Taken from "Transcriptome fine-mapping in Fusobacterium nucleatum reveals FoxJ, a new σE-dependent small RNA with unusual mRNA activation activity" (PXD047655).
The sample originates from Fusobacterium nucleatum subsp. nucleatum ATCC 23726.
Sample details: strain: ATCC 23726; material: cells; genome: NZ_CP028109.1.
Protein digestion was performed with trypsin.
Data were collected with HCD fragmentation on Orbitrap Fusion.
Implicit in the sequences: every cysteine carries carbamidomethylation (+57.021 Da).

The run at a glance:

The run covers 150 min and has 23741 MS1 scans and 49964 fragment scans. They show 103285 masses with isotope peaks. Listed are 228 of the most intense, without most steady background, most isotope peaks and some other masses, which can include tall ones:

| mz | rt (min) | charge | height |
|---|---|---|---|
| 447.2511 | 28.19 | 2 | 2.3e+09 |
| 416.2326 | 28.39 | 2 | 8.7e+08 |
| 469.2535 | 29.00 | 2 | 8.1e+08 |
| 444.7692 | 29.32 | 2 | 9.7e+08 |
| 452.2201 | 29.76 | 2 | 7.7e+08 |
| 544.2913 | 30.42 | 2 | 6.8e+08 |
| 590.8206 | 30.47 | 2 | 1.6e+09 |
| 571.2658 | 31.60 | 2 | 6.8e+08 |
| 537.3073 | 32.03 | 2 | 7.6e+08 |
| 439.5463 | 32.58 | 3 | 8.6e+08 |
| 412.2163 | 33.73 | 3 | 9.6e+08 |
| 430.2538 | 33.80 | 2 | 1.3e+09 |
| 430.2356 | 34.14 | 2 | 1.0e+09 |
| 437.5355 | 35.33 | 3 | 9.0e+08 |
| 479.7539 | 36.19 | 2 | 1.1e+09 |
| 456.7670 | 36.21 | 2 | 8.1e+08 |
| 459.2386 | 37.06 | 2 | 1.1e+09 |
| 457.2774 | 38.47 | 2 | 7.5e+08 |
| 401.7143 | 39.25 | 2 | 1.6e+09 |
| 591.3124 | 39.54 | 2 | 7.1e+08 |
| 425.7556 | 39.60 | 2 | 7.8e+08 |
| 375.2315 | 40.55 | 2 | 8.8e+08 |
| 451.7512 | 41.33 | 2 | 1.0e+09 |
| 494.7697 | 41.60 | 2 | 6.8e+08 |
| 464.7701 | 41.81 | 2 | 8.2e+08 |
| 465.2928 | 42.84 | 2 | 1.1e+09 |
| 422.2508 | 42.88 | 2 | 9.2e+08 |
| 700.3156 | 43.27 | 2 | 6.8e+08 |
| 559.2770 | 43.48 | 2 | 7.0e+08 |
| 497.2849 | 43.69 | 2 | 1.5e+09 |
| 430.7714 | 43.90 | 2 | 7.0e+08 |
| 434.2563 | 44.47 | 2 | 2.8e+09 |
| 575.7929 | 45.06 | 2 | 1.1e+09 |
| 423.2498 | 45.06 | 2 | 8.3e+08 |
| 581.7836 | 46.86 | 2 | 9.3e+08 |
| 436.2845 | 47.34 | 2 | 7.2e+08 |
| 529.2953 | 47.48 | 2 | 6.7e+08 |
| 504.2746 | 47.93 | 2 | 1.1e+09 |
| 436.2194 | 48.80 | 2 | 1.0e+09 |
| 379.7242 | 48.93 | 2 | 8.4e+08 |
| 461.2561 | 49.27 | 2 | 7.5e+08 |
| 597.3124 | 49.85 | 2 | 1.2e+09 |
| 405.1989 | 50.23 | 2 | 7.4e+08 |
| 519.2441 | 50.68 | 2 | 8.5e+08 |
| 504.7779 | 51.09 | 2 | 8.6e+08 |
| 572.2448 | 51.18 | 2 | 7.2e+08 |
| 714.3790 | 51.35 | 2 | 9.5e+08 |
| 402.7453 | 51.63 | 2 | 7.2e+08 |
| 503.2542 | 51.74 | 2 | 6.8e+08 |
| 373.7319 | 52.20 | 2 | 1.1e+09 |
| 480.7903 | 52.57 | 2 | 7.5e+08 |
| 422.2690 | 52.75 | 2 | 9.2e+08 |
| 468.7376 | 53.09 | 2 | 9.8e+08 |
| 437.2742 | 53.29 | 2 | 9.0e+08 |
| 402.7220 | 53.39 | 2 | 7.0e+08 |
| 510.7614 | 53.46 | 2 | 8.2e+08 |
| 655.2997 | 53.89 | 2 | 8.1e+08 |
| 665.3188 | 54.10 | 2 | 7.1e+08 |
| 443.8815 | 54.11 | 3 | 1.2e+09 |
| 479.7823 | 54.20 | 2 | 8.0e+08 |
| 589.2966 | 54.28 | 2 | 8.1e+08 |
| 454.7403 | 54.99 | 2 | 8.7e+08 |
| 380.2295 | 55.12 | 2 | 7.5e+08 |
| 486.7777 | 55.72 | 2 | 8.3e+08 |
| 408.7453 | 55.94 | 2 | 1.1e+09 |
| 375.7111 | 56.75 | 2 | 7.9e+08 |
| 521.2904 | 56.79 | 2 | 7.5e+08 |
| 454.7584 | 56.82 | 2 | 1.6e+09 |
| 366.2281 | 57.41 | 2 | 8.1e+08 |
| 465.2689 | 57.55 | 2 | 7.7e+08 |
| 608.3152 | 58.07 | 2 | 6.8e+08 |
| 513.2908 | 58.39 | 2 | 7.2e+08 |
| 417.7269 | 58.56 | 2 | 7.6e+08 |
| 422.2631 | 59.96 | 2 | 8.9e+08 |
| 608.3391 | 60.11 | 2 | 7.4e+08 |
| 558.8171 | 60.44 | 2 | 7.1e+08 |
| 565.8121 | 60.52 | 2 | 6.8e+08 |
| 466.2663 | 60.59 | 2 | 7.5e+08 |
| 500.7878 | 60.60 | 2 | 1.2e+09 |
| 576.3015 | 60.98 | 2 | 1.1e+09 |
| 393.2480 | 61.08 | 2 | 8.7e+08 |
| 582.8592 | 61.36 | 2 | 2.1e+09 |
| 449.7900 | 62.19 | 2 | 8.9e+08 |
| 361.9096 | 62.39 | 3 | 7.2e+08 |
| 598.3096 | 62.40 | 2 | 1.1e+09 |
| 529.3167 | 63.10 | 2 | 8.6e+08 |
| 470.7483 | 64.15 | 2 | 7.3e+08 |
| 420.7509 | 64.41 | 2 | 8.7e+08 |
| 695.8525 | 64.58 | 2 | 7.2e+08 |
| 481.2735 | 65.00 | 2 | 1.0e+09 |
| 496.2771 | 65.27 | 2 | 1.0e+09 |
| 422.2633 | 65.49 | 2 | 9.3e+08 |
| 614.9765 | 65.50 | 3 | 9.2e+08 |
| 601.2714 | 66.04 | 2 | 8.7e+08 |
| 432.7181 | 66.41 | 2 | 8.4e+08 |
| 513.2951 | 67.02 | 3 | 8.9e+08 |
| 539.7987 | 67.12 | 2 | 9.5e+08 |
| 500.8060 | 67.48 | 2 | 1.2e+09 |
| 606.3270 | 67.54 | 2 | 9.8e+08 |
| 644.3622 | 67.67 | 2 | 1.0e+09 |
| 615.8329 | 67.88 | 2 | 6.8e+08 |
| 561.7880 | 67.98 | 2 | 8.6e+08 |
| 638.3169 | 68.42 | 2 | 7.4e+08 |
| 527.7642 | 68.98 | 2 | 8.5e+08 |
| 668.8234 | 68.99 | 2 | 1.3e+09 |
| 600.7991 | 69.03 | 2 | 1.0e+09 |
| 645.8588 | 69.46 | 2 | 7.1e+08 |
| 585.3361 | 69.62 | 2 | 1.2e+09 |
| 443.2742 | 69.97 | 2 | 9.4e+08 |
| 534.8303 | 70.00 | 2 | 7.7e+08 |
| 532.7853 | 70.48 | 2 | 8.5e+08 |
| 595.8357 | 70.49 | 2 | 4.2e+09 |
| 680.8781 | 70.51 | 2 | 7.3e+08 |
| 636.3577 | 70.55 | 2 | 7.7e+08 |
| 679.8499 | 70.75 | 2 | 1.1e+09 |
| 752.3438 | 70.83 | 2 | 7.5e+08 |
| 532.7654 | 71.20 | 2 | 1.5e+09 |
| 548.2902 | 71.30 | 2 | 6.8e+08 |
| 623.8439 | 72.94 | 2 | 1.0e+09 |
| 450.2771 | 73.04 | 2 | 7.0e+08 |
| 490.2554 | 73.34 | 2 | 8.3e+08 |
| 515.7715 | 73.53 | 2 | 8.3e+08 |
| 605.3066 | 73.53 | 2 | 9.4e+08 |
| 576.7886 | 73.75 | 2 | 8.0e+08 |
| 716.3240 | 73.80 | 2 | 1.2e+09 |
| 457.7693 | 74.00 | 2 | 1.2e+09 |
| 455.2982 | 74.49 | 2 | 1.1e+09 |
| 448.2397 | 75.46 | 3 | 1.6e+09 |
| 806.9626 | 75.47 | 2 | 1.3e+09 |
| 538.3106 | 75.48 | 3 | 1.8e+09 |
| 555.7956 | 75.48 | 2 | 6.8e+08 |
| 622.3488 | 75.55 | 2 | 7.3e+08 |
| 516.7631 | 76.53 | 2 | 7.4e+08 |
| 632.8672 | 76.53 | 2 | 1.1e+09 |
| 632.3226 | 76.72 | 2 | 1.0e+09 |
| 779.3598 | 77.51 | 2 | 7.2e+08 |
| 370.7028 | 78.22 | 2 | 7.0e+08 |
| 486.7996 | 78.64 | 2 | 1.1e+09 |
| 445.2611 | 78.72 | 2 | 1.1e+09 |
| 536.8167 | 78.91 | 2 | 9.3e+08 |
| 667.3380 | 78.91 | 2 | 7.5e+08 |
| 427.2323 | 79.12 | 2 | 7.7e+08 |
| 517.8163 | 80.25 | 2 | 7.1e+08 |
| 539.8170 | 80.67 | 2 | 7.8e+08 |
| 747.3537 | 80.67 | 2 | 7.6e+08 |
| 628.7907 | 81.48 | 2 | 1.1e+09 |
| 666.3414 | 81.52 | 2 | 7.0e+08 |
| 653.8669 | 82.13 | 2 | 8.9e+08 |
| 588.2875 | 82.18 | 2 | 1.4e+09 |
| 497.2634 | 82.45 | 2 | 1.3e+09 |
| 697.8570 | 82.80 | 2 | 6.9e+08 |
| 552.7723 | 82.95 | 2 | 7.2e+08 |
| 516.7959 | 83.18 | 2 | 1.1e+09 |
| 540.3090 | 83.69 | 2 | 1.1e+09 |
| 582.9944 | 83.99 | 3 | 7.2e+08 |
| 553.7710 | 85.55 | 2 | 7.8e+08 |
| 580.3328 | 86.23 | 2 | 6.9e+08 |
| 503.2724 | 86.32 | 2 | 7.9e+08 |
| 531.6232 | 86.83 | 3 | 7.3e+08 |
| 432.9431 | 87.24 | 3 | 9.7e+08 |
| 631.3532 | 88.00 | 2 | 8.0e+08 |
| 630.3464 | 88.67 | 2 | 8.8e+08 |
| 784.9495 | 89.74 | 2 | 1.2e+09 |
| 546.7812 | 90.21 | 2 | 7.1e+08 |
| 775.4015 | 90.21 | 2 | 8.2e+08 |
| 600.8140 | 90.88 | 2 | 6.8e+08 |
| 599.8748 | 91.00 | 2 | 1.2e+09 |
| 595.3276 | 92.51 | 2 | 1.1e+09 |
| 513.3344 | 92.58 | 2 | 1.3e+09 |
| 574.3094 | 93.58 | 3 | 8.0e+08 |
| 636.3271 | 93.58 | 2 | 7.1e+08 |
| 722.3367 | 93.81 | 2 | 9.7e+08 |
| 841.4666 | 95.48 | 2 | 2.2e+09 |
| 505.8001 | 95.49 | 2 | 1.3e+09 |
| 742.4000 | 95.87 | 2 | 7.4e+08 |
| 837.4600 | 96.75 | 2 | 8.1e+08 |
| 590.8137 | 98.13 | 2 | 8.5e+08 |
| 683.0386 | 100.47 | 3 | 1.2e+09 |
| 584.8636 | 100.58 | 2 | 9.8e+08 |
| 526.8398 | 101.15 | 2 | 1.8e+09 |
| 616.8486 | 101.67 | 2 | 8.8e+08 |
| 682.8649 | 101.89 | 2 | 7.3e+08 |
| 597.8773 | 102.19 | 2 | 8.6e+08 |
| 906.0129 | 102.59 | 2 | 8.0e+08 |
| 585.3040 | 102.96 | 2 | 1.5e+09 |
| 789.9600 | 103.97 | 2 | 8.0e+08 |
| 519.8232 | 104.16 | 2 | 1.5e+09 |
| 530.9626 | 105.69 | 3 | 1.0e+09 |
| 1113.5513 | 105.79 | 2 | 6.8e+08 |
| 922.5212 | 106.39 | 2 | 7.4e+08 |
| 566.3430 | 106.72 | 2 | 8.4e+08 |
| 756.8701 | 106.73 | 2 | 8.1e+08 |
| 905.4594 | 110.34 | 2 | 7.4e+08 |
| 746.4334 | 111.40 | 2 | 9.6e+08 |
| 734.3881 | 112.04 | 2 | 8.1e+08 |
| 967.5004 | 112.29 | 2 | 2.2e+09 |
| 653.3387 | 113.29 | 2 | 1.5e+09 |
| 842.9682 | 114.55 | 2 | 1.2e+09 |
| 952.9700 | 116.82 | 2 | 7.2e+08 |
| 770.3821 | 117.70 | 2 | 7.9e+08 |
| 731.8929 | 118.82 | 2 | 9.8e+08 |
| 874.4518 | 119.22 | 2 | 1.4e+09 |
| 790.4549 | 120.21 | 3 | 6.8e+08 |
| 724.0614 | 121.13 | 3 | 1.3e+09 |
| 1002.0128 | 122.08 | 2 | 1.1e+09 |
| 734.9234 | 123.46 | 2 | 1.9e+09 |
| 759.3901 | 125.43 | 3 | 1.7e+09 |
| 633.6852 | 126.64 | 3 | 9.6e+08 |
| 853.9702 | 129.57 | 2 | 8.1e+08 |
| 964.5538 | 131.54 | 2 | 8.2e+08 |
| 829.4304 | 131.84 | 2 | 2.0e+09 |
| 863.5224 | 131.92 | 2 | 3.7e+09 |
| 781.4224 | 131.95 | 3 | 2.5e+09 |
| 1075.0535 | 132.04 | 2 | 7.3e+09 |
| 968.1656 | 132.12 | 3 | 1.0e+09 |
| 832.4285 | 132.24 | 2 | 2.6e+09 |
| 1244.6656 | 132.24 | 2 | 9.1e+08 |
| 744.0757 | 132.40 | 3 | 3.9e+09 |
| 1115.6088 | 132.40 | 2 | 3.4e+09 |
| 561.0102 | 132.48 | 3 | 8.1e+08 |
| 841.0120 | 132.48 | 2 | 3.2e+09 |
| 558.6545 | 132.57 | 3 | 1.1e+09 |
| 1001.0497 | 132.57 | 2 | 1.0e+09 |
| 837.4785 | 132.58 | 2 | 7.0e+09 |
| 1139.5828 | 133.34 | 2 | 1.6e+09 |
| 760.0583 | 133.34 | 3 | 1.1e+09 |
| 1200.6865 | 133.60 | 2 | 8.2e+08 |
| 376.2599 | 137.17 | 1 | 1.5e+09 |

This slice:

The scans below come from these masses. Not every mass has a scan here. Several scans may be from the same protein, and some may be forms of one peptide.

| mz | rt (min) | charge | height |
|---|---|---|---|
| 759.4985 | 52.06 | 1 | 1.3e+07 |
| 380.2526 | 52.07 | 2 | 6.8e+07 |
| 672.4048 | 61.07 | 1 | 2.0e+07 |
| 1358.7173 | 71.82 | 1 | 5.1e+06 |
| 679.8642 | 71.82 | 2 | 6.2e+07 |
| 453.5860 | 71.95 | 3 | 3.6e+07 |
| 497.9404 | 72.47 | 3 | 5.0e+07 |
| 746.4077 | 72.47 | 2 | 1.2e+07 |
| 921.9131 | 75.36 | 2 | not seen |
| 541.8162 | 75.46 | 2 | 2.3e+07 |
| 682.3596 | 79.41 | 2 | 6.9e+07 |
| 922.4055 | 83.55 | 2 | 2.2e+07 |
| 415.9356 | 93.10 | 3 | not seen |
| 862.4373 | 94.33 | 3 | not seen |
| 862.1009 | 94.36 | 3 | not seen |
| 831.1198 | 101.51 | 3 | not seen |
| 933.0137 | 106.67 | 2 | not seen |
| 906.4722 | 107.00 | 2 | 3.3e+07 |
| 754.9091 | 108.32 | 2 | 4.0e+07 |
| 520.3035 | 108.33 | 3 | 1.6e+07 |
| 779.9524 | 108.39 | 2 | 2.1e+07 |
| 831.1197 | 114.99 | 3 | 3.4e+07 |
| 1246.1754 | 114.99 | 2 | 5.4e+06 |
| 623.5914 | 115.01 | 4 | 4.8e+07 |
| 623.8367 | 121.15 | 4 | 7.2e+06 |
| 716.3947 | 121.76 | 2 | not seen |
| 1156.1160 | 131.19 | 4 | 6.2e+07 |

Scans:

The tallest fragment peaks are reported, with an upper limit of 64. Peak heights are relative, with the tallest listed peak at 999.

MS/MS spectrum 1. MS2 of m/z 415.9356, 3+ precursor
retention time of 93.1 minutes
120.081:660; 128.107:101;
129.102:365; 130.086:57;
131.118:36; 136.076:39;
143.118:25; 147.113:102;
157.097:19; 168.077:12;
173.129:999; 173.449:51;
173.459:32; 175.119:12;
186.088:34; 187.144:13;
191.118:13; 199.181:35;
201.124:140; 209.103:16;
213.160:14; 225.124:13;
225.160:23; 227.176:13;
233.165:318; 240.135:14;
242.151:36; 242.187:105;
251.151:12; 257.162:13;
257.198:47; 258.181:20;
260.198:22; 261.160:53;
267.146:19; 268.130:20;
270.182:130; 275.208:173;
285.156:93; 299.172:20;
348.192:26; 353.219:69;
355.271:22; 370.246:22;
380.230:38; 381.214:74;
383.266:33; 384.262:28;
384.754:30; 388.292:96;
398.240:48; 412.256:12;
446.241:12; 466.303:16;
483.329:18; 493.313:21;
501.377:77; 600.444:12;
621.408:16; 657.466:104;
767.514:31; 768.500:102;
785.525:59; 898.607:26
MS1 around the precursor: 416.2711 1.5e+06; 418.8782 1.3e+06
Identified fragments: 147.113 [y(1)+ +K], 275.208 [y(2)+ +K], 388.292 [y(3)+ +L], 501.377 [y(4)+ +L], 600.444 [y(5)+ +V], 657.466 [y(6)+ +G], 785.525 [y(7)+ +Q], 898.607 [y(8)+ +L], 201.124 [b(2)+ +SI], 348.192 [b(3)+ +F], 129.102 [y(1)-H2O+], 130.086 [y(1)-NH3+], 257.198 [y(2)-H2O+], 258.181 [y(2)-NH3+], 768.500 [y(7)-NH3+], 384.754 [y(7)-NH3++], 173.129 [a(2)+], 157.097 [int GV], 186.088 [int QG], 199.181 [int LL-CO], 213.160 [int VL], 227.176 [int LL], 233.165 [int IF-CO], 242.151 [int LQ], 242.187 [int LK], 261.160 [int IF], 270.182 [int GVL], 285.156 [int QGV], 299.172 [int LQG], 355.271 [int LLK], 383.266 [int GVLL], 398.240 [int LQGV], 446.241 [int FLQG], 120.081 [Imm-F]
Best match: SIFLQGVLLKK (confidence 99%)

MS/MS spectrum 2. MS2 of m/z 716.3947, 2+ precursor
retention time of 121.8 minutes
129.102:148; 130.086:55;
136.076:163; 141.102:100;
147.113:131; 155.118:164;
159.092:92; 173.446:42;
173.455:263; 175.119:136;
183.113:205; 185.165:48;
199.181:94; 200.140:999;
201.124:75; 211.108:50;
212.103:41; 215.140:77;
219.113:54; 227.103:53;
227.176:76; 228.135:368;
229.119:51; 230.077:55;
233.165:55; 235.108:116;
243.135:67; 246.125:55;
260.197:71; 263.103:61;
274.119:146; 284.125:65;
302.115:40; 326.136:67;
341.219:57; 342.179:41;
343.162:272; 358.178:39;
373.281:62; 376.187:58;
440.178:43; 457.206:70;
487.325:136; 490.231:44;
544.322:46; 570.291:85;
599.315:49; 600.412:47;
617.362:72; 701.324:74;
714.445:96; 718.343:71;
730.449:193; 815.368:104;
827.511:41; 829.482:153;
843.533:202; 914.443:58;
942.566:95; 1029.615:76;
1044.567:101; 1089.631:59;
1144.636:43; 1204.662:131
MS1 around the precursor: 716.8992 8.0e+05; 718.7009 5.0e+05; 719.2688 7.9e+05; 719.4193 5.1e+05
Identified fragments: 147.113 [y(1)+ +K], 260.197 [y(2)+ +L], 373.281 [y(3)+ +I], 487.325 [y(4)+ +N], 600.412 [y(5)+ +L], 714.445 [y(6)+ +N], 829.482 [y(7)+ +N[Deamidated]], 942.566 [y(8)+ +L], 1089.631 [y(9)+ +F], 1204.662 [y(10)+ +D], 228.135 [b(2)+ +NI], 343.162 [b(3)+ +D], 490.231 [b(4)+ +F], 718.343 [b(6)+ +LN[Deamidated]], 129.102 [y(1)-H2O+], 130.086 [y(1)-NH3+], 211.108 [b(2)-NH3+], 326.136 [b(3)-NH3+], 200.140 [a(2)+], 199.181 [int IL-CO], 201.124 [int ID-CO], 227.176 [int IL], 229.119 [int ID], 230.077 [int N[Deamidated]N], 235.108 [int DF-CO], 263.103 [int DF], 341.219 [int LNI], 342.179 [int NLN], 376.187 [int IDF], 457.206 [int N[Deamidated]NLN]
Best match: NIDFLN[Deamidated]NLNILK (confidence 95%); alternatively NIDFLNN[Deamidated]LNILK (confidence 5%)

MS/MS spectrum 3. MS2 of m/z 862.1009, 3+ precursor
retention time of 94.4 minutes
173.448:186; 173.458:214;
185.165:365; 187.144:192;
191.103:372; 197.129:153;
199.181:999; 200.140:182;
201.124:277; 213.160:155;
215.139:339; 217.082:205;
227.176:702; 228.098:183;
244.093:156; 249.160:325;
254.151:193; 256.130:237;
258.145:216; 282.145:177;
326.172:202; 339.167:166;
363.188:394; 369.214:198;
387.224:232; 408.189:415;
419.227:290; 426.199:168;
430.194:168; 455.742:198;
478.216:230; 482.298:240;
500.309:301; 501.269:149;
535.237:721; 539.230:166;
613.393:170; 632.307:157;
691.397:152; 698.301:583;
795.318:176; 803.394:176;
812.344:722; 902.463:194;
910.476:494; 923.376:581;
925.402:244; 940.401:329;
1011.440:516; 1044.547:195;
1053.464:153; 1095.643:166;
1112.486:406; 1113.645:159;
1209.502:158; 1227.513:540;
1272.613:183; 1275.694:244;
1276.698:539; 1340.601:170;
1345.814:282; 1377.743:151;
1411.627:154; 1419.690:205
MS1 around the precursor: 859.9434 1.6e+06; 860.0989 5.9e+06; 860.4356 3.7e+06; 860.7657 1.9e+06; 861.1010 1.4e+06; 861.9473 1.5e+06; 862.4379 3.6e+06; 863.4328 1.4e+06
Identified fragments: 363.188 [y(3)+ +SEK], 478.216 [y(4)+ +D], 535.237 [y(5)+ +G], 698.301 [y(6)+ +Y], 812.344 [y(7)+ +N], 940.401 [y(8)+ +Q], 1011.440 [y(9)+ +A], 1112.486 [y(10)+ +T], 1227.513 [y(11)+ +D], 1340.601 [y(12)+ +L], 227.176 [b(2)+ +IL], 500.309 [b(5)+ +TTA], 613.393 [b(6)+ +L], 1113.645 [b(11)+], 258.145 [y(2)-H2O+], 795.318 [y(7)-NH3+], 923.376 [y(8)-NH3+], 1209.502 [y(11)-H2O+], 482.298 [b(5)-H2O+], 1095.643 [b(11)-H2O+], 199.181 [a(2)+], 187.144 [int LT-CO], 197.129 [int LT-H2O], 201.124 [int IS], 215.139 [int LT], 217.082 [int DT], 387.224 [int LTTA]
Best match: ILTTALKN[Deamidated]GISMLDTAQNYGDSEK (confidence 45%)

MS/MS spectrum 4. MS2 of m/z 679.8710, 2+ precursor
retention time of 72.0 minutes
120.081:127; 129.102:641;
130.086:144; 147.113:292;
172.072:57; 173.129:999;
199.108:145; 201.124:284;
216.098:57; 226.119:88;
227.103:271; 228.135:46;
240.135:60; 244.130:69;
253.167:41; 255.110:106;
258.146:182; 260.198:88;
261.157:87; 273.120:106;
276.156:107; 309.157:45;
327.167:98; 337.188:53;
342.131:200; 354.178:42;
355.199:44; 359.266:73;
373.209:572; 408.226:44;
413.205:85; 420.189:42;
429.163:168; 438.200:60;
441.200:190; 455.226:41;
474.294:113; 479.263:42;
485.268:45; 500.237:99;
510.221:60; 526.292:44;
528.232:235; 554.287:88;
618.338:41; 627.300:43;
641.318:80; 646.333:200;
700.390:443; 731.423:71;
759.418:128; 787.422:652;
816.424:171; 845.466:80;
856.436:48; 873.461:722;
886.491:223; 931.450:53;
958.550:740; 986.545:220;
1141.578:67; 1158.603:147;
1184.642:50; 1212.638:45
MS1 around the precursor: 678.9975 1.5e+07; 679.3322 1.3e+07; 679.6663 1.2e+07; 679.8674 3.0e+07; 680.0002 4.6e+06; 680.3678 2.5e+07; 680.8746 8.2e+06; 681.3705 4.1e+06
Identified fragments: 147.113 [y(1)+ +K], 276.156 [y(2)+ +E], 373.209 [y(3)+ +P], 646.333 [b(5)+], 759.418 [b(6)+ +I], 873.461 [b(7)+ +N], 986.545 [b(8)+ +I], 1212.638 [b(10)+ +PE], 129.102 [y(1)-H2O+], 130.086 [y(1)-NH3+], 258.146 [y(2)-H2O+], 355.199 [y(3)-H2O+], 253.167 [b(2)-NH3+], 856.436 [b(7)-NH3+], 618.338 [a(5)+], 731.423 [a(6)+], 845.466 [a(7)+], 958.550 [a(8)+], 1184.642 [a(10)+], 120.081 [Imm-F]
Best match: LRDNFINIPEK (confidence 90%)
Probable co-eluting peptide: SLGNTVSPEDVIK (2+), giving 201.124 [b(2)+], 260.198 [y(2)+], 359.266 [y(3)+], 474.294 [y(4)+], 700.390 [y(6)+], 787.422 [y(7)+], 886.491 [y(8)+], 1158.603 [y(11)+]

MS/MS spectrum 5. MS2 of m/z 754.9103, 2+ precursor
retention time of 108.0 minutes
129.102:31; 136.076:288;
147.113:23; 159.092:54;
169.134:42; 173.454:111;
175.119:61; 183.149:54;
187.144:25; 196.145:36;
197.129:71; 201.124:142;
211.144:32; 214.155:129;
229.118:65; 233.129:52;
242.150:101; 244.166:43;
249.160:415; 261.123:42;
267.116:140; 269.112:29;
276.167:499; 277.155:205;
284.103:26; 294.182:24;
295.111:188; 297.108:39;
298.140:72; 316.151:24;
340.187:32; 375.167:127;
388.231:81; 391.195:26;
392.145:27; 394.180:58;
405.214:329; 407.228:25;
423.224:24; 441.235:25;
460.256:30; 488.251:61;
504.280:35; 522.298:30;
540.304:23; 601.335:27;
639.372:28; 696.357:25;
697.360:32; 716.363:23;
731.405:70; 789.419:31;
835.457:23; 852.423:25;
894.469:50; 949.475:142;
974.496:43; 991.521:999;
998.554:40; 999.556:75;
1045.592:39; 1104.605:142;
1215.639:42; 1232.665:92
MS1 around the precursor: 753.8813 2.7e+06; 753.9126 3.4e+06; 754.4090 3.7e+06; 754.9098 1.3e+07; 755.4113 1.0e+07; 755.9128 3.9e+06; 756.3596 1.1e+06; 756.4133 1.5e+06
Identified fragments: 175.119 [y(1)+ +R], 276.167 [y(2)+ +T], 391.195 [y(3)+ +D], 504.280 [y(4)+ +L], 731.405 [y(6)+ +NI], 894.469 [y(7)+ +Y], 991.521 [y(8)+ +P], 1104.605 [y(9)+ +I], 1232.665 [y(10)+ +Q], 277.155 [b(2)+ +YI], 405.214 [b(3)+ +Q], 974.496 [y(8)-NH3+], 1215.639 [b(10)-H2O+], 249.160 [a(2)+], 183.149 [int IP-CO], 201.124 [int LD-CO], 211.144 [int IP], 214.155 [int IQ-CO], 229.118 [int LD], 233.129 [int PY-CO], 242.150 [int IQ], 261.123 [int PY], 375.167 [int PYN], 488.251 [int IPYN], 601.335 [int PYNIL], 716.363 [int PYNILD], 136.076 [Imm-Y]
Best match: YIQIPYNILDTR (confidence 99%)

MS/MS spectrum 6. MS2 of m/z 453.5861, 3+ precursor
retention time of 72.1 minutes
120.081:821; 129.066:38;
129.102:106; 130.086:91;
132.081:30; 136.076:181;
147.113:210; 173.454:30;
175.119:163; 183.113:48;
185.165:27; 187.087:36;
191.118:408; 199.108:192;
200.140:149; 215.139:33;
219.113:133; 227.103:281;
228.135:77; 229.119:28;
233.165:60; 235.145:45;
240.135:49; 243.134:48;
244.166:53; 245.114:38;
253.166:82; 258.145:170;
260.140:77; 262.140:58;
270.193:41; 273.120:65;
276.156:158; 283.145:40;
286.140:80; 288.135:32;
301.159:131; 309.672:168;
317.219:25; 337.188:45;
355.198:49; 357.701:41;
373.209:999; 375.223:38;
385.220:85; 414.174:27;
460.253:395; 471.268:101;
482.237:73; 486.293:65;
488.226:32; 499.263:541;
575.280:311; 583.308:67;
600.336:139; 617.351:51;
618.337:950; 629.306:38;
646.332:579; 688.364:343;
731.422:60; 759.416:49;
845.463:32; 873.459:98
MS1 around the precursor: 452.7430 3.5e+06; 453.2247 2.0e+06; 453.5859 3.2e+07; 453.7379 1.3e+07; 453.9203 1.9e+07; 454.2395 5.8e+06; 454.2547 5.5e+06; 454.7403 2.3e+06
Same neutral mass as scan 4, in a different charge state and at about the same time. Recurring here: scan 4's b(5)+, b(6)+, b(7)+, y(1)+, y(2)+ and y(3)+.
Identified fragments: 147.113 [y(1)+ +K], 276.156 [y(2)+ +E], 373.209 [y(3)+ +P], 486.293 [y(4)+ +I], 600.336 [y(5)+ +N], 270.193 [b(2)+ +LR], 385.220 [b(3)+ +D], 499.263 [b(4)+ +N], 646.332 [b(5)+ +F], 759.416 [b(6)+ +I], 873.459 [b(7)+ +N], 129.102 [y(1)-H2O+], 130.086 [y(1)-NH3+], 258.145 [y(2)-H2O+], 355.198 [y(3)-H2O+], 583.308 [y(5)-NH3+], 253.166 [b(2)-NH3+], 482.237 [b(4)-NH3+], 629.306 [b(5)-NH3+], 471.268 [a(4)+], 618.337 [a(5)+], 731.422 [a(6)+], 845.463 [a(7)+], 199.108 [int PE-CO], 200.140 [int IN-CO], 227.103 [int PE], 228.135 [int IN], 120.081 [Imm-F]
Best match: LRDNFINIPEK (confidence 99%)

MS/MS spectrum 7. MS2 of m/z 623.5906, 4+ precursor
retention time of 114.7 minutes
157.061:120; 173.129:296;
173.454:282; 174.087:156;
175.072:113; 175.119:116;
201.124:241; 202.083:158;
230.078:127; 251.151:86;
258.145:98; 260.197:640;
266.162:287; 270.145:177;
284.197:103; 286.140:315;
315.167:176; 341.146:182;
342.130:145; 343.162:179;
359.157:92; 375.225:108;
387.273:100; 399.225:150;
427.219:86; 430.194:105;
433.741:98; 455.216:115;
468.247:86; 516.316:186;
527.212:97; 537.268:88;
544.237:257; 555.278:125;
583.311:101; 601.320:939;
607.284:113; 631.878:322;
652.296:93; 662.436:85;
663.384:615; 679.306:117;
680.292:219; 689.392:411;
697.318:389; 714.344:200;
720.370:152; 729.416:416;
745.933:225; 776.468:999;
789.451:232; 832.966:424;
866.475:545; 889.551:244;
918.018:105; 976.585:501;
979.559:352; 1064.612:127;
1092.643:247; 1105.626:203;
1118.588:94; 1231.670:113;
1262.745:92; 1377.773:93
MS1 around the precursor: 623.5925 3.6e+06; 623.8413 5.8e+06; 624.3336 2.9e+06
Identified fragments: 260.197 [y(2)+ +LK], 375.225 [y(3)+ +D], 601.320 [y(5)+ +PE], 729.416 [y(6)+ +K], 866.475 [y(7)+ +H], 433.741 [y(7)++], 979.559 [y(8)+ +L], 1092.643 [y(9)+ +L], 1262.745 [y(11)+ +GL], 631.878 [y(11)++], 1377.773 [y(12)+ +D], 689.392 [y(12)++], 745.933 [y(13)++ +L], 789.451 [y(14)++ +S], 832.966 [y(15)++ +S], 918.018 [y(17)++ +GI], 202.083 [b(2)+ +NS], 315.167 [b(3)+ +L], 430.194 [b(4)+ +D], 544.237 [b(5)+ +N], 714.344 [b(7)+ +LG], 583.311 [y(5)-H2O+], 527.212 [b(5)-NH3+], 697.318 [b(7)-NH3+], 174.087 [a(2)+], 157.061 [int SS-H2O], 173.129 [int SL-CO], 175.072 [int SS], 201.124 [int SL], 230.078 [int DN], 251.151 [int LH], 258.145 [int GIS], 266.162 [int HK], 284.197 [int LGI], 286.140 [int LDG], 342.130 [int PED], 343.162 [int LDN], 399.225 [int LDGL], 455.216 [int PEDL]
Best match: NSLDNLGISSLDGLLLHKPEDLK (confidence 99%)

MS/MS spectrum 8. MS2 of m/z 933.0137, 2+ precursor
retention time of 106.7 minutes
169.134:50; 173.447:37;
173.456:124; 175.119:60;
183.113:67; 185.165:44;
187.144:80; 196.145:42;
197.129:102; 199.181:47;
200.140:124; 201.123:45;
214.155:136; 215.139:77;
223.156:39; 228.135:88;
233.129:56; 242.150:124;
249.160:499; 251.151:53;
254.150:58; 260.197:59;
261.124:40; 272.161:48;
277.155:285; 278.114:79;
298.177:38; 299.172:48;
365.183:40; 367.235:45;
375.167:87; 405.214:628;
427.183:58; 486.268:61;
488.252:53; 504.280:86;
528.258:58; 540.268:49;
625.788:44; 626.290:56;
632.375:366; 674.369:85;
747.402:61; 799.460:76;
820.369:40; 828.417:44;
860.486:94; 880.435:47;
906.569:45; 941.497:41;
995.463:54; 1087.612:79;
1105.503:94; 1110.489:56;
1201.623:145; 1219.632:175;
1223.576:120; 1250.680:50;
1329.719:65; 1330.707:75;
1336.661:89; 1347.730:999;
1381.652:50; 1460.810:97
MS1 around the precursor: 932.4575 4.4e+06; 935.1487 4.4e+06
Against scan 5, this peptide measures about 356.21 Da heavier. Shared peaks include scan 5's b(2)+ and b(3)+. Shifted by that mass: that scan's y(2)+ to 632.375 (y(5)+ here), y(3)+ to 747.402 (y(6)+ here), y(4)+ to 860.486 (y(7)+ here), y(6)+ to 1087.612 (y(9)+ here), y(7)+ to 1250.680 (y(10)+ here).
Identified fragments: 632.375 [y(5)+], 747.402 [y(6)+ +D], 860.486 [y(7)+ +L], 1087.612 [y(9)+ +NI], 1250.680 [y(10)+ +Y], 1347.730 [y(11)+ +P], 674.369 [y(11)++], 1460.810 [y(12)+ +I], 277.155 [b(2)+ +YI], 405.214 [b(3)+ +Q], 1329.719 [y(11)-H2O+], 1330.707 [y(11)-NH3+], 249.160 [a(2)+], 200.140 [int NI-CO], 214.155 [int IQ-CO], 228.135 [int NI], 233.129 [int PY-CO], 242.150 [int IQ], 261.124 [int PY], 278.114 [int YN], 375.167 [int PYN], 486.268 [int LDTR], 488.252 [int IPYN], 504.280 [int YNIL]
Best match: YIQIPYNILDTRLDK (confidence 99%)

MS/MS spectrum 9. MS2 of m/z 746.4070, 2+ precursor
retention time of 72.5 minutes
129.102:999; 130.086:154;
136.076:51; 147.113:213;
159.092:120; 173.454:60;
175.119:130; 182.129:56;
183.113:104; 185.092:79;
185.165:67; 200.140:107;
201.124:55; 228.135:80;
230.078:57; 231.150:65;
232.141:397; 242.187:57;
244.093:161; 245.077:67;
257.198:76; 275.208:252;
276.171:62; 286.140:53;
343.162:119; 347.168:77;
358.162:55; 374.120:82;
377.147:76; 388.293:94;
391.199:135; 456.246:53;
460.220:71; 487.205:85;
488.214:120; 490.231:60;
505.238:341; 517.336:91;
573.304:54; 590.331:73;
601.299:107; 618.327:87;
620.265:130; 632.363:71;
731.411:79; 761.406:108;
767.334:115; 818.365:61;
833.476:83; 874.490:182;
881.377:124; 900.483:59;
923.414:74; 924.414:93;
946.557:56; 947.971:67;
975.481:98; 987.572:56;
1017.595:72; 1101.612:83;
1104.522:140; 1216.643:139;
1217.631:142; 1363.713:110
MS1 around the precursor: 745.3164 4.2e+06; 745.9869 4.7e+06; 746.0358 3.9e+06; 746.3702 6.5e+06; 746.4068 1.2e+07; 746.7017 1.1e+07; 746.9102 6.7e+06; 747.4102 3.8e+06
Identified fragments: 147.113 [y(1)+ +K], 275.208 [y(2)+ +K], 388.293 [y(3)+ +I], 517.336 [y(4)+ +E], 632.363 [y(5)+ +D], 761.406 [y(6)+ +E], 874.490 [y(7)+ +I], 987.572 [y(8)+ +L], 1101.612 [y(9)+ +N], 1216.643 [y(10)+ +D], 1363.713 [y(11)+ +F], 276.171 [b(2)+ +KF], 391.199 [b(3)+ +D], 505.238 [b(4)+ +N], 618.327 [b(5)+ +L], 731.411 [b(6)+ +I], 975.481 [b(8)+ +ED], 1104.522 [b(9)+ +E], 129.102 [y(1)-H2O+], 130.086 [y(1)-NH3+], 257.198 [y(2)-H2O+], 488.214 [b(4)-NH3+], 601.299 [b(5)-NH3+], 590.331 [a(5)+], 343.162 [int DNL], 358.162 [int IED], 374.120 [int EDE], 377.147 [int FDN], 456.246 [int DNLI], 487.205 [int IEDE], 490.231 [int FDNL]
Best match: KFDNLIEDEIKK (confidence 99%)

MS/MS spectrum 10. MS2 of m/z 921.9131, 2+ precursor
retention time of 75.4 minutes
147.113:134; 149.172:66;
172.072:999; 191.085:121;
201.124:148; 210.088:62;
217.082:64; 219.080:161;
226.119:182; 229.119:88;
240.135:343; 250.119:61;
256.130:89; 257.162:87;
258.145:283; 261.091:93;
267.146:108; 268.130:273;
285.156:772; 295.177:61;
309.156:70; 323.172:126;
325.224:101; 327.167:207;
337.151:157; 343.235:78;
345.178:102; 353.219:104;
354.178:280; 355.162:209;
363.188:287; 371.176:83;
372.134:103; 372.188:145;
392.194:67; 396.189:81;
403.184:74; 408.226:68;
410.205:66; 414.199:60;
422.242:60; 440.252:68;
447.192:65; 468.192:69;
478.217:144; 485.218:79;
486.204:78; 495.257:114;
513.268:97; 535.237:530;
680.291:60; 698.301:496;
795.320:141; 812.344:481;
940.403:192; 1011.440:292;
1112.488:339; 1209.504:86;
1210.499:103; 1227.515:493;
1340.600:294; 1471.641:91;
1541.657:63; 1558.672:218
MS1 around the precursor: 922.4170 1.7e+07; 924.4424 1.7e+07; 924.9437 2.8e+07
Identified fragments: 147.113 [y(1)+ +K], 363.188 [y(3)+ +SE], 478.217 [y(4)+ +D], 535.237 [y(5)+ +G], 698.301 [y(6)+ +Y], 812.344 [y(7)+ +N], 940.403 [y(8)+ +Q], 1011.440 [y(9)+ +A], 1112.488 [y(10)+ +T], 1227.515 [y(11)+ +D], 1340.600 [y(12)+ +L], 1471.641 [y(13)+ +M], 1558.672 [y(14)+ +S], 172.072 [b(2)+ +NG], 285.156 [b(3)+ +I], 372.188 [b(4)+ +S], 258.145 [y(2)-H2O+], 345.178 [y(3)-H2O+], 680.291 [y(6)-H2O+], 795.320 [y(7)-NH3+], 1209.504 [y(11)-H2O+], 1210.499 [y(11)-NH3+], 1541.657 [y(14)-NH3+], 267.146 [b(3)-H2O+], 268.130 [b(3)-NH3+], 354.178 [b(4)-H2O+], 355.162 [b(4)-NH3+], 485.218 [b(5)-H2O+], 486.204 [b(5)-NH3+], 257.162 [a(3)+], 191.085 [int SM-CO], 201.124 [int IS], 217.082 [int DT], 219.080 [int SM], 229.119 [int LD], 447.192 [int SMLD]
Best match: NGISMLDTAQNYGDSEK (confidence 99%)

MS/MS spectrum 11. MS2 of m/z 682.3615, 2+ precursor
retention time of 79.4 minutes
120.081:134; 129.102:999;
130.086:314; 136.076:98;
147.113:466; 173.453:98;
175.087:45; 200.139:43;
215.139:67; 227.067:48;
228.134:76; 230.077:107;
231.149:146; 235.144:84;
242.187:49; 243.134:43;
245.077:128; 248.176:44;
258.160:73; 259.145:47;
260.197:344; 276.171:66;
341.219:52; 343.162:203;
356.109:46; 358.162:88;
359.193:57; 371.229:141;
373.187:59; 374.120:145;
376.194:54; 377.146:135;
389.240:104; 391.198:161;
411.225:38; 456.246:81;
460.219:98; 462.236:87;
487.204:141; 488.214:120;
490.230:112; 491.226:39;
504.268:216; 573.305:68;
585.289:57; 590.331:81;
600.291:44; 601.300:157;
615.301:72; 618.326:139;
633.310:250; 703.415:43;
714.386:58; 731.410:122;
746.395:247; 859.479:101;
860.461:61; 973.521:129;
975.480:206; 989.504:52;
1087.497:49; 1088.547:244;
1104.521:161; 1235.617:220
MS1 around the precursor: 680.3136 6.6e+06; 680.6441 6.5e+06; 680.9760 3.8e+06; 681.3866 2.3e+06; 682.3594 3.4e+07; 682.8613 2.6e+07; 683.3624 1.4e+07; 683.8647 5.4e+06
Relative to scan 9, this peptide measures about 128.09 Da lighter. Shared peaks include scan 9's b(2)+, b(3)+, b(5)+, b(6)+, b(8)+, b(9)+ and y(1)+. Moved by the same mass: that scan's y(3)+ to 260.197 (y(2)+ here), y(4)+ to 389.240 (y(3)+ here), y(5)+ to 504.268 (y(4)+ here), y(6)+ to 633.310 (y(5)+ here), y(7)+ to 746.395 (y(6)+ here).
Identified fragments: 147.113 [y(1)+ +K], 260.197 [y(2)+ +I], 389.240 [y(3)+ +E], 504.268 [y(4)+ +D], 633.310 [y(5)+ +E], 746.395 [y(6)+ +I], 859.479 [y(7)+ +L], 973.521 [y(8)+ +N], 1088.547 [y(9)+ +D], 1235.617 [y(10)+ +F], 276.171 [b(2)+ +KF], 391.198 [b(3)+ +D], 618.326 [b(5)+ +NL], 731.410 [b(6)+ +I], 975.480 [b(8)+ +ED], 1104.521 [b(9)+ +E], 129.102 [y(1)-H2O+], 130.086 [y(1)-NH3+], 242.187 [y(2)-H2O+], 371.229 [y(3)-H2O+], 615.301 [y(5)-H2O+], 258.160 [b(2)-H2O+], 259.145 [b(2)-NH3+], 373.187 [b(3)-H2O+], 488.214 [b(4)-NH3+], 601.300 [b(5)-NH3+], 714.386 [b(6)-NH3+], 1087.497 [b(9)-NH3+], 248.176 [a(2)+], 590.331 [a(5)+], 703.415 [a(6)+], 200.139 [int NL-CO], 215.139 [int IE-CO], 227.067 [int ED-H2O], 228.134 [int NL], 230.077 [int DN], 243.134 [int IE], 245.077 [int ED], 341.219 [int NLI], 343.162 [int DNL], 356.109 [int EDE-H2O], 358.162 [int IED], 374.120 [int EDE], 377.146 [int FDN], 456.246 [int DNLI], 487.204 [int IEDE], 490.230 [int FDNL], 120.081 [Imm-F]
Best match: KFDNLIEDEIK (confidence 99%)

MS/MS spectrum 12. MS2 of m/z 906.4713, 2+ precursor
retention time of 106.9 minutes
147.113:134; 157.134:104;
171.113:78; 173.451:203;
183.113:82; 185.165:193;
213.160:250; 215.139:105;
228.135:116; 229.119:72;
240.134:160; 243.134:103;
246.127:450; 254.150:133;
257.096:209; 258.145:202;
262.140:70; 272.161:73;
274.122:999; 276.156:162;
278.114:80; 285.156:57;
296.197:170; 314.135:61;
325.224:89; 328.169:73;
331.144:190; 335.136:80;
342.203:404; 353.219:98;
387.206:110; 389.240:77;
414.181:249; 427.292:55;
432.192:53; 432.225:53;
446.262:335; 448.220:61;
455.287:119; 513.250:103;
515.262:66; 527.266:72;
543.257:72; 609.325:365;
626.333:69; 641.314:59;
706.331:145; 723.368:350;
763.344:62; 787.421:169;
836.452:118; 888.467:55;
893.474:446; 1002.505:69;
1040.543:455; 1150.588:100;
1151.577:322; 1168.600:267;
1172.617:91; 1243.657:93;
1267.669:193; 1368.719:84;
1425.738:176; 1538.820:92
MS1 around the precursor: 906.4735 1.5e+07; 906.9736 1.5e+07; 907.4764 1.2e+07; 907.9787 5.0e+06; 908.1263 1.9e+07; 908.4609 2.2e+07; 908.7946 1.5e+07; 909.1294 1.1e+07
Identified fragments: 147.113 [y(1)+ +K], 276.156 [y(2)+ +E], 389.240 [y(3)+ +I], 446.262 [y(4)+ +G], 609.325 [y(5)+ +Y], 723.368 [y(6)+ +N], 836.452 [y(7)+ +L], 893.474 [y(8)+ +G], 1040.543 [y(9)+ +F], 1168.600 [y(10)+ +Q], 1267.669 [y(11)+ +V], 1368.719 [y(12)+ +T], 1425.738 [y(13)+ +G], 1538.820 [y(14)+ +L], 274.122 [b(2)+ +LC], 387.206 [b(3)+ +L], 258.145 [y(2)-H2O+], 1150.588 [y(10)-H2O+], 1151.577 [y(10)-NH3+], 527.266 [b(5)-H2O+], 626.333 [b(6)-H2O+], 246.127 [a(2)+], 171.113 [int LG], 215.139 [int IE-CO], 228.135 [int VQ], 243.134 [int IE], 254.150 [int LGT-H2O], 272.161 [int LGT], 278.114 [int NY], 285.156 [int GLN], 331.144 [int CLG], 335.136 [int NYG], 432.192 [int CLGT], 432.225 [int VQFG], 448.220 [int GLNY]
Best match: LCLGTVQFGLNYGIEK (confidence 99%)

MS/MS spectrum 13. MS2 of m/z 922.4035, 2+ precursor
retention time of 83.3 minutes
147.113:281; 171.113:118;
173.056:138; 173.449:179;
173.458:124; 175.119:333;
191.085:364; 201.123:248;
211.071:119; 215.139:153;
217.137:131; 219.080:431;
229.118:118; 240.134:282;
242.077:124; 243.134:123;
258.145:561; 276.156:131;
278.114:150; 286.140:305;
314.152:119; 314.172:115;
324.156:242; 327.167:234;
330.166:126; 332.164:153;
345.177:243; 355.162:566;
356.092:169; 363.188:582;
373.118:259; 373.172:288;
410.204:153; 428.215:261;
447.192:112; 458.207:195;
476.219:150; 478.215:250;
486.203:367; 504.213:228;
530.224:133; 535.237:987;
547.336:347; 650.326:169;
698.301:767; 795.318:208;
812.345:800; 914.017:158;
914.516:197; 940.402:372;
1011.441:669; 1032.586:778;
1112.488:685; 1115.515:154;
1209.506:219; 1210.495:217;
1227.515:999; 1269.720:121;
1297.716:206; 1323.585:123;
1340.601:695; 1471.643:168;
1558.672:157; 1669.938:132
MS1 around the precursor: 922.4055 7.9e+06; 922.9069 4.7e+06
Against scan 10, this peptide measures about 0.98 Da heavier. Shared peaks include scan 10's y(7)+, y(8)+, y(9)+, y(10)+, y(11)+, y(12)+, y(13)+ and y(14)+. Moved by the same mass: scan 10's b(2)+ to 173.056, b(3)+ to 286.140, b(4)+ to 373.172.
Identified fragments: 147.113 [y(1)+ +K], 276.156 [y(2)+ +E], 363.188 [y(3)+ +S], 478.215 [y(4)+ +D], 535.237 [y(5)+ +G], 698.301 [y(6)+ +Y], 812.345 [y(7)+ +N], 940.402 [y(8)+ +Q], 1011.441 [y(9)+ +A], 1112.488 [y(10)+ +T], 1227.515 [y(11)+ +D], 1340.601 [y(12)+ +L], 1471.643 [y(13)+ +M], 1558.672 [y(14)+ +S], 173.056 [b(2)+ +N[Deamidated]G], 286.140 [b(3)+ +I], 373.172 [b(4)+ +S], 504.213 [b(5)+ +M], 345.177 [y(3)-H2O+], 795.318 [y(7)-NH3+], 1209.506 [y(11)-H2O+], 1210.495 [y(11)-NH3+], 355.162 [b(4)-H2O+], 486.203 [b(5)-H2O+], 258.145 [a(3)+], 476.219 [a(5)+], 171.113 [int GI], 191.085 [int SM-CO], 201.123 [int IS], 219.080 [int SM], 229.118 [int LD], 278.114 [int NY], 314.152 [int ISM-H2O], 330.166 [int LDT], 332.164 [int ISM], 447.192 [int SMLD]
Best match: N[Deamidated]GISMLDTAQNYGDSEK (confidence 98%)

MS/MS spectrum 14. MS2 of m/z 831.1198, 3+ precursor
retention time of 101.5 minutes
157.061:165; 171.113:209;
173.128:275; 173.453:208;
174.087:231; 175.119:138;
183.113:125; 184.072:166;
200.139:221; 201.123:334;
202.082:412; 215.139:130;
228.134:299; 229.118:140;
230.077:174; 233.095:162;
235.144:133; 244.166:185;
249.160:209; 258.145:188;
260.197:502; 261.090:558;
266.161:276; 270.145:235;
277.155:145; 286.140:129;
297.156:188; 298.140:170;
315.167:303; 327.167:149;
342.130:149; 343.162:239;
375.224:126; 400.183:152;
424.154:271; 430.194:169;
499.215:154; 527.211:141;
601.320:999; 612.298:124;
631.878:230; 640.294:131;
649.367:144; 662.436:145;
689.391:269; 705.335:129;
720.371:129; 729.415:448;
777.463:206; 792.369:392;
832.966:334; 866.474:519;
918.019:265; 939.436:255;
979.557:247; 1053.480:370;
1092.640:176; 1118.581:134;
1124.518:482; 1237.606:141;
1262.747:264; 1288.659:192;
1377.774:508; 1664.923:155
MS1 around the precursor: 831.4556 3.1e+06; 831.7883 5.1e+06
Same neutral mass as scan 7, at another charge, but 13 min earlier. The peaks in common include scan 7's y(8)+, y(9)+, y(11)+, y(11)++, y(12)+, y(12)++, y(15)++ and y(17)++.
Identified fragments: 260.197 [y(2)+ +LK], 375.224 [y(3)+ +D], 601.320 [y(5)+ +PE], 729.415 [y(6)+ +K], 866.474 [y(7)+ +H], 979.557 [y(8)+ +L], 1092.640 [y(9)+ +L], 1262.747 [y(11)+ +GL], 631.878 [y(11)++], 1377.774 [y(12)+ +D], 689.391 [y(12)++], 1664.923 [y(15)+ +SSL], 832.966 [y(15)++], 918.019 [y(17)++ +GI], 202.082 [b(2)+ +NS], 315.167 [b(3)+ +L], 430.194 [b(4)+ +D], 184.072 [b(2)-H2O+], 297.156 [b(3)-H2O+], 298.140 [b(3)-NH3+], 527.211 [b(5)-NH3+], 640.294 [b(6)-NH3+], 174.087 [a(2)+], 171.113 [int LG], 173.128 [int SL-CO], 183.113 [int SL-H2O], 200.139 [int NL-CO], 201.123 [int SL], 228.134 [int NL], 229.118 [int LD], 230.077 [int DN], 258.145 [int GIS], 266.161 [int HK], 286.140 [int LDG], 342.130 [int PED], 343.162 [int LDN], 400.183 [int DNLG]
Best match: NSLDNLGISSLDGLLLHKPEDLK (confidence 99%)

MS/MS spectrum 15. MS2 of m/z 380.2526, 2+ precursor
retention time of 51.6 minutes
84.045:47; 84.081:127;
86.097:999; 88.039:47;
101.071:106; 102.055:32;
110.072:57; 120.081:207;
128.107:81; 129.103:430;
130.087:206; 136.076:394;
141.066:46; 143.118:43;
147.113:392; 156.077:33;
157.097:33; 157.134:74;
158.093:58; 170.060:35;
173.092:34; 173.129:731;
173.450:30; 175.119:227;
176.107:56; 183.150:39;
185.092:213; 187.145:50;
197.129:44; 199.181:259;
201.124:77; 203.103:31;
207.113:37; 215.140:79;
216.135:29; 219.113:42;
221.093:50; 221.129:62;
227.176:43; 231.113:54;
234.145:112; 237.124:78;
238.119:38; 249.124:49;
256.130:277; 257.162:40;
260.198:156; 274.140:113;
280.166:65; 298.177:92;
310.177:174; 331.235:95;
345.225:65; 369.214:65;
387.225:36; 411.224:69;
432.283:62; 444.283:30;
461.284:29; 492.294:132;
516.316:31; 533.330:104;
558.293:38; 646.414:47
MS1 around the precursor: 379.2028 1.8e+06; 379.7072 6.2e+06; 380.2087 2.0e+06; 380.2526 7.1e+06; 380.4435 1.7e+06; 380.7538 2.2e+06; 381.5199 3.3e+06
Identified fragments: 147.113 [y(1)+ +K], 260.198 [y(2)+ +L], 331.235 [y(3)+ +A], 432.283 [y(4)+ +T], 533.330 [y(5)+ +T], 646.414 [y(6)+ +L], 227.176 [b(2)+ +IL], 129.103 [y(1)-H2O+], 130.087 [y(1)-NH3+], 199.181 [a(2)+], 256.130 [int TTA-H2O], 274.140 [int TTA], 387.225 [int LTTA], 84.081 [Imm-K-NH3], 86.097 [Imm-L/I]
Best match: ILTTALK (confidence 98%)

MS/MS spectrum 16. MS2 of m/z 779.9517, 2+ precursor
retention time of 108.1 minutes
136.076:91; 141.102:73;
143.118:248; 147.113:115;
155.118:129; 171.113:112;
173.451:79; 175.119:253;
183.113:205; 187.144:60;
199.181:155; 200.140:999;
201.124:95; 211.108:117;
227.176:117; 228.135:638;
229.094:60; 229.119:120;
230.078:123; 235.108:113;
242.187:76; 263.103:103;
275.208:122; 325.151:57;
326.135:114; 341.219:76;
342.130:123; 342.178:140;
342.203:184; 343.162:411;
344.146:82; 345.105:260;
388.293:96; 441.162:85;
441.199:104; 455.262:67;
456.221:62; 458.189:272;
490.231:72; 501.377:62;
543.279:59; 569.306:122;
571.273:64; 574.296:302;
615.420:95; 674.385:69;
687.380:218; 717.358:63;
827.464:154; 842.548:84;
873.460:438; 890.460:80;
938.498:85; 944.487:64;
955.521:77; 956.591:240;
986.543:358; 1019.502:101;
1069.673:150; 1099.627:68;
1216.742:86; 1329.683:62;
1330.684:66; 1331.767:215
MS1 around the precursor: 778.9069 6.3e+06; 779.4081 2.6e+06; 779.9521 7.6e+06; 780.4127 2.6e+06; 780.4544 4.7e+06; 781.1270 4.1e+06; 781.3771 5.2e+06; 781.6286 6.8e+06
Against scan 2, the neutral mass is about 127.11 Da heavier. Shared peaks include that scan's b(2)+, b(3)+, b(4)+ and y(1)+. Shifted by that mass: scan 2's y(7)+ to 956.591 (y(8)+ here), y(8)+ to 1069.673 (y(9)+ here), y(9)+ to 1216.742 (y(10)+ here), y(10)+ to 1331.767 (y(11)+ here).
Identified fragments: 147.113 [y(1)+ +K], 275.208 [y(2)+ +K], 388.293 [y(3)+ +L], 501.377 [y(4)+ +I], 615.420 [y(5)+ +N], 842.548 [y(7)+ +NL], 956.591 [y(8)+ +N], 1069.673 [y(9)+ +L], 1216.742 [y(10)+ +F], 1331.767 [y(11)+ +D], 228.135 [b(2)+ +NI], 343.162 [b(3)+ +D], 490.231 [b(4)+ +F], 717.358 [b(6)+ +LN], 944.487 [b(8)+ +NL], 211.108 [b(2)-NH3+], 325.151 [b(3)-H2O+], 326.135 [b(3)-NH3+], 200.140 [a(2)+], 341.219 [int LNI], 342.178 [int LNN], 455.262 [int LNNL], 456.221 [int NNLN]
Best match: NIDFLNNLNILKK (confidence 99%)

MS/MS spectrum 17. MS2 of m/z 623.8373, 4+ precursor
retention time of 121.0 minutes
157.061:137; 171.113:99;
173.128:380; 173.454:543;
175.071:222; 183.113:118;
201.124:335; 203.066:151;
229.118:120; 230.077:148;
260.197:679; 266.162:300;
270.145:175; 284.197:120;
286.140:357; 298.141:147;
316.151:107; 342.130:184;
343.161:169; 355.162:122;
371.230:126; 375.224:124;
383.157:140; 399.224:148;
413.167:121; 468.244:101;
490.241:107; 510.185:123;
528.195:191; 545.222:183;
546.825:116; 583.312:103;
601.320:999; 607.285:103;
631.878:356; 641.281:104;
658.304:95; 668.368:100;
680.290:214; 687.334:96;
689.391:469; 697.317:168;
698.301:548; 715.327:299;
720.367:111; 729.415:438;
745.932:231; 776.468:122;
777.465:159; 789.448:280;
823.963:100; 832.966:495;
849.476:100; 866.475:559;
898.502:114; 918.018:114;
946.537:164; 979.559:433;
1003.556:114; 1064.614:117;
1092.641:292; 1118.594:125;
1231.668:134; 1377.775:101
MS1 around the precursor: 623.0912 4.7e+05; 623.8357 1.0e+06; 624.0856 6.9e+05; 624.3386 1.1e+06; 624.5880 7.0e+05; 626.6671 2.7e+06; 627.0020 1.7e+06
Compared with scan 14, the neutral mass is about 0.98 Da heavier. The peaks in common include scan 14's y(7)+, y(8)+, y(9)+, y(11)++, y(12)+, y(12)++, y(15)++ and y(17)++. Shifted by that mass: scan 14's b(2)+ to 203.066, b(3)+ to 316.151.
Identified fragments: 260.197 [y(2)+ +LK], 375.224 [y(3)+ +D], 601.320 [y(5)+ +PE], 729.415 [y(6)+ +K], 866.475 [y(7)+ +H], 979.559 [y(8)+ +L], 1092.641 [y(9)+ +L], 546.825 [y(9)++], 631.878 [y(11)++ +GL], 1377.775 [y(12)+ +D], 689.391 [y(12)++], 745.932 [y(13)++ +L], 789.448 [y(14)++ +S], 832.966 [y(15)++ +S], 918.018 [y(17)++ +GI], 203.066 [b(2)+ +N[Deamidated]S], 316.151 [b(3)+ +L], 545.222 [b(5)+ +DN], 658.304 [b(6)+ +L], 715.327 [b(7)+ +G], 583.312 [y(5)-H2O+], 823.963 [y(15)-H2O++], 298.141 [b(3)-H2O+], 413.167 [b(4)-H2O+], 528.195 [b(5)-NH3+], 641.281 [b(6)-NH3+], 697.317 [b(7)-H2O+], 698.301 [b(7)-NH3+], 175.071 [a(2)+], 687.334 [a(7)+], 171.113 [int LG], 173.128 [int SL-CO], 183.113 [int SL-H2O], 201.124 [int SL], 229.118 [int LD], 230.077 [int DN], 266.162 [int HK], 284.197 [int LGI], 286.140 [int LDG], 342.130 [int PED], 343.161 [int LDN], 371.230 [int LGIS], 399.224 [int LDGL]
Best match: N[Deamidated]SLDNLGISSLDGLLLHKPEDLK (confidence 98%)

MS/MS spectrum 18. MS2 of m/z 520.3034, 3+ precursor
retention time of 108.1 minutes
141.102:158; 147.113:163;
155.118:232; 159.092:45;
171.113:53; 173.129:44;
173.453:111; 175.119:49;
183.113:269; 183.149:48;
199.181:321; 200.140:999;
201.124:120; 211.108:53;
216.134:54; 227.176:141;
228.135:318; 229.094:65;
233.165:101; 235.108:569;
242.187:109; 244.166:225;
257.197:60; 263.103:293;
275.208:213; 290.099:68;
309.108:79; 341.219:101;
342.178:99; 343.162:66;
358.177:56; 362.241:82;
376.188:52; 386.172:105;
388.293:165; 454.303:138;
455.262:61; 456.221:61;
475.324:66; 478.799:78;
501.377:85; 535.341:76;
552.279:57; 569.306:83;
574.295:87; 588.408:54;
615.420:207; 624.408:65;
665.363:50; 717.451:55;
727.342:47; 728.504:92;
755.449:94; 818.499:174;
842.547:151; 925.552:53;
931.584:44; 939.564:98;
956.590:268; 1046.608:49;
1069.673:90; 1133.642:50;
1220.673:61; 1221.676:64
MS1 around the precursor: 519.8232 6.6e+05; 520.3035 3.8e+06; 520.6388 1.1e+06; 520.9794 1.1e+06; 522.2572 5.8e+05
Same neutral mass as scan 16, in a different charge state and at about the same time. Recurring here: scan 16's y(1)+, y(2)+, y(3)+, y(4)+, y(5)+, y(7)+, y(8)+ and y(9)+.
Identified fragments: 147.113 [y(1)+ +K], 275.208 [y(2)+ +K], 388.293 [y(3)+ +L], 501.377 [y(4)+ +I], 615.420 [y(5)+ +N], 728.504 [y(6)+ +L], 842.547 [y(7)+ +N], 956.590 [y(8)+ +N], 478.799 [y(8)++], 1069.673 [y(9)+ +L], 535.341 [y(9)++], 228.135 [b(2)+ +NI], 343.162 [b(3)+ +D], 257.197 [y(2)-H2O+], 939.564 [y(8)-NH3+], 211.108 [b(2)-NH3+], 200.140 [a(2)+], 341.219 [int LNI], 342.178 [int LNN], 376.188 [int IDF], 455.262 [int LNNL], 456.221 [int NNLN]
Best match: NIDFLNNLNILKK (confidence 99%)
Probable co-eluting peptide: IGIMGIPIPK (2+), giving 171.113 [b(2)+], 244.166 [y(2)+], 454.303 [y(4)+], 624.408 [y(6)+], 755.449 [y(7)+], 925.552 [y(9)+]

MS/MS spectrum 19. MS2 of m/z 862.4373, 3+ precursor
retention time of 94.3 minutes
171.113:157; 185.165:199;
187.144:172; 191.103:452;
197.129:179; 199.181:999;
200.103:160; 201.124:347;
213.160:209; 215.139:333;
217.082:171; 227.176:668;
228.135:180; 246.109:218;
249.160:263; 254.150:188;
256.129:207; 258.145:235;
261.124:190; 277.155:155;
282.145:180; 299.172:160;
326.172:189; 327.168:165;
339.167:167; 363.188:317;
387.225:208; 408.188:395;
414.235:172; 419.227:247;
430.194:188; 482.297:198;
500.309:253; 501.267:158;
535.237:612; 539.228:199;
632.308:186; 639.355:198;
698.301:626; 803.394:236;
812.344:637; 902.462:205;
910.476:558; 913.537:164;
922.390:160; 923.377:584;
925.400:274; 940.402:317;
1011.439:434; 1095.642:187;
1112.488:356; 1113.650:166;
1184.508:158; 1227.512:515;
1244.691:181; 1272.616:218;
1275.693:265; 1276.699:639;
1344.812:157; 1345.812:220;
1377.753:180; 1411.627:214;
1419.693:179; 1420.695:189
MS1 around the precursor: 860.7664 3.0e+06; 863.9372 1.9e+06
Identified fragments: 363.188 [y(3)+ +SEK], 535.237 [y(5)+ +GD], 698.301 [y(6)+ +Y], 812.344 [y(7)+ +N], 940.402 [y(8)+ +Q], 1011.439 [y(9)+ +A], 1112.488 [y(10)+ +T], 1227.512 [y(11)+ +D], 227.176 [b(2)+ +IL], 500.309 [b(5)+ +TTA], 913.537 [b(9)+], 1113.650 [b(11)+ +IS], 1244.691 [b(12)+ +M], 258.145 [y(2)-H2O+], 923.377 [y(8)-NH3+], 482.297 [b(5)-H2O+], 1095.642 [b(11)-H2O+], 199.181 [a(2)+], 171.113 [int GI], 187.144 [int LT-CO], 197.129 [int LT-H2O], 200.103 [int AQ], 201.124 [int IS], 215.139 [int LT], 217.082 [int DT], 387.225 [int LTTA], 414.235 [int LKN[Deamidated]G]
Best match: ILTTALKN[Deamidated]GISMLDTAQNYGDSEK picked at isotope +1 (confidence 90%)

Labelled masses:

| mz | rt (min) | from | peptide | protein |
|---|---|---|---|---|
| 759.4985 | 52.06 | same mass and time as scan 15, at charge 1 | ILTTALK | Oxidoreductase, aldo/keto reductase family protein (D5RFG2) |
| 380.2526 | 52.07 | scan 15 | ILTTALK | Oxidoreductase, aldo/keto reductase family protein (D5RFG2) |
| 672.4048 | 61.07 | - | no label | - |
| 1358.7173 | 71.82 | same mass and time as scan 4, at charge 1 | LRDNFINIPEK | Oxidoreductase, aldo/keto reductase family protein (D5RFG2) |
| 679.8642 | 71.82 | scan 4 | LRDNFINIPEK | Oxidoreductase, aldo/keto reductase family protein (D5RFG2) |
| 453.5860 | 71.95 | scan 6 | LRDNFINIPEK | Oxidoreductase, aldo/keto reductase family protein (D5RFG2) |
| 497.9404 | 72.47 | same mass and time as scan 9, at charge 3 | KFDNLIEDEIKK | Oxidoreductase, aldo/keto reductase family protein (D5RFG2) |
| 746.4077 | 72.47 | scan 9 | KFDNLIEDEIKK | Oxidoreductase, aldo/keto reductase family protein (D5RFG2) |
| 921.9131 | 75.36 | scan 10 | NGISMLDTAQNYGDSEK | Oxidoreductase, aldo/keto reductase family protein (D5RFG2) |
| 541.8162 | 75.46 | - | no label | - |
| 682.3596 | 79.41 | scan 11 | KFDNLIEDEIK | Oxidoreductase, aldo/keto reductase family protein (D5RFG2) |
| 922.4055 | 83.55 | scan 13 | N[Deamidated]GISMLDTAQNYGDSEK | Oxidoreductase, aldo/keto reductase family protein (D5RFG2) |
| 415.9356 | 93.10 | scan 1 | SIFLQGVLLKK | Oxidoreductase, aldo/keto reductase family protein (D5RFG2) |
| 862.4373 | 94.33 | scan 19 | ILTTALKN[Deamidated]GISMLDTAQNYGDSEK picked at isotope +1 | Oxidoreductase, aldo/keto reductase family protein (D5RFG2) |
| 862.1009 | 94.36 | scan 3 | ILTTALKN[Deamidated]GISMLDTAQNYGDSEK (only a guess) | Oxidoreductase, aldo/keto reductase family protein (D5RFG2), if the peptide is right |
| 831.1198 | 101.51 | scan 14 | NSLDNLGISSLDGLLLHKPEDLK | Oxidoreductase, aldo/keto reductase family protein (D5RFG2) |
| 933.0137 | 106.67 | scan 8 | YIQIPYNILDTRLDK | Oxidoreductase, aldo/keto reductase family protein (D5RFG2) |
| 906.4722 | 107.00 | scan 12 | LCLGTVQFGLNYGIEK | Oxidoreductase, aldo/keto reductase family protein (D5RFG2) |
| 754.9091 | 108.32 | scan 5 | YIQIPYNILDTR | Oxidoreductase, aldo/keto reductase family protein (D5RFG2) |
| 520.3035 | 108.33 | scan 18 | NIDFLNNLNILKK | Oxidoreductase, aldo/keto reductase family protein (D5RFG2) |
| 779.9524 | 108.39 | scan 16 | NIDFLNNLNILKK | Oxidoreductase, aldo/keto reductase family protein (D5RFG2) |
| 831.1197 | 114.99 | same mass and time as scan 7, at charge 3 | NSLDNLGISSLDGLLLHKPEDLK | Oxidoreductase, aldo/keto reductase family protein (D5RFG2) |
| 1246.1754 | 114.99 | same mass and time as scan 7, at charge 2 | NSLDNLGISSLDGLLLHKPEDLK | Oxidoreductase, aldo/keto reductase family protein (D5RFG2) |
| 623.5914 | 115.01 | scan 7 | NSLDNLGISSLDGLLLHKPEDLK | Oxidoreductase, aldo/keto reductase family protein (D5RFG2) |
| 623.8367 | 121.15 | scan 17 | N[Deamidated]SLDNLGISSLDGLLLHKPEDLK | Oxidoreductase, aldo/keto reductase family protein (D5RFG2) |
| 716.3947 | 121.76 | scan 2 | NIDFLN[Deamidated]NLNILK (site uncertain) | Oxidoreductase, aldo/keto reductase family protein (D5RFG2) |
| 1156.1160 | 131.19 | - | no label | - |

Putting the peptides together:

- Scans 1, 2, 4, 5, 6, 7, 8, 9, 10, 11, 12, 13, 14, 15, 16, 17, 18 and 19: 13 peptides of Oxidoreductase, aldo/keto reductase family protein (HMPREF0397_1947, D5RFG2). These scans cover residues 3-18, 29-52, 89-124, 152-166, 184-194, 207-218 and 270-280 of its 290 residues. Scan 3 may belong here too.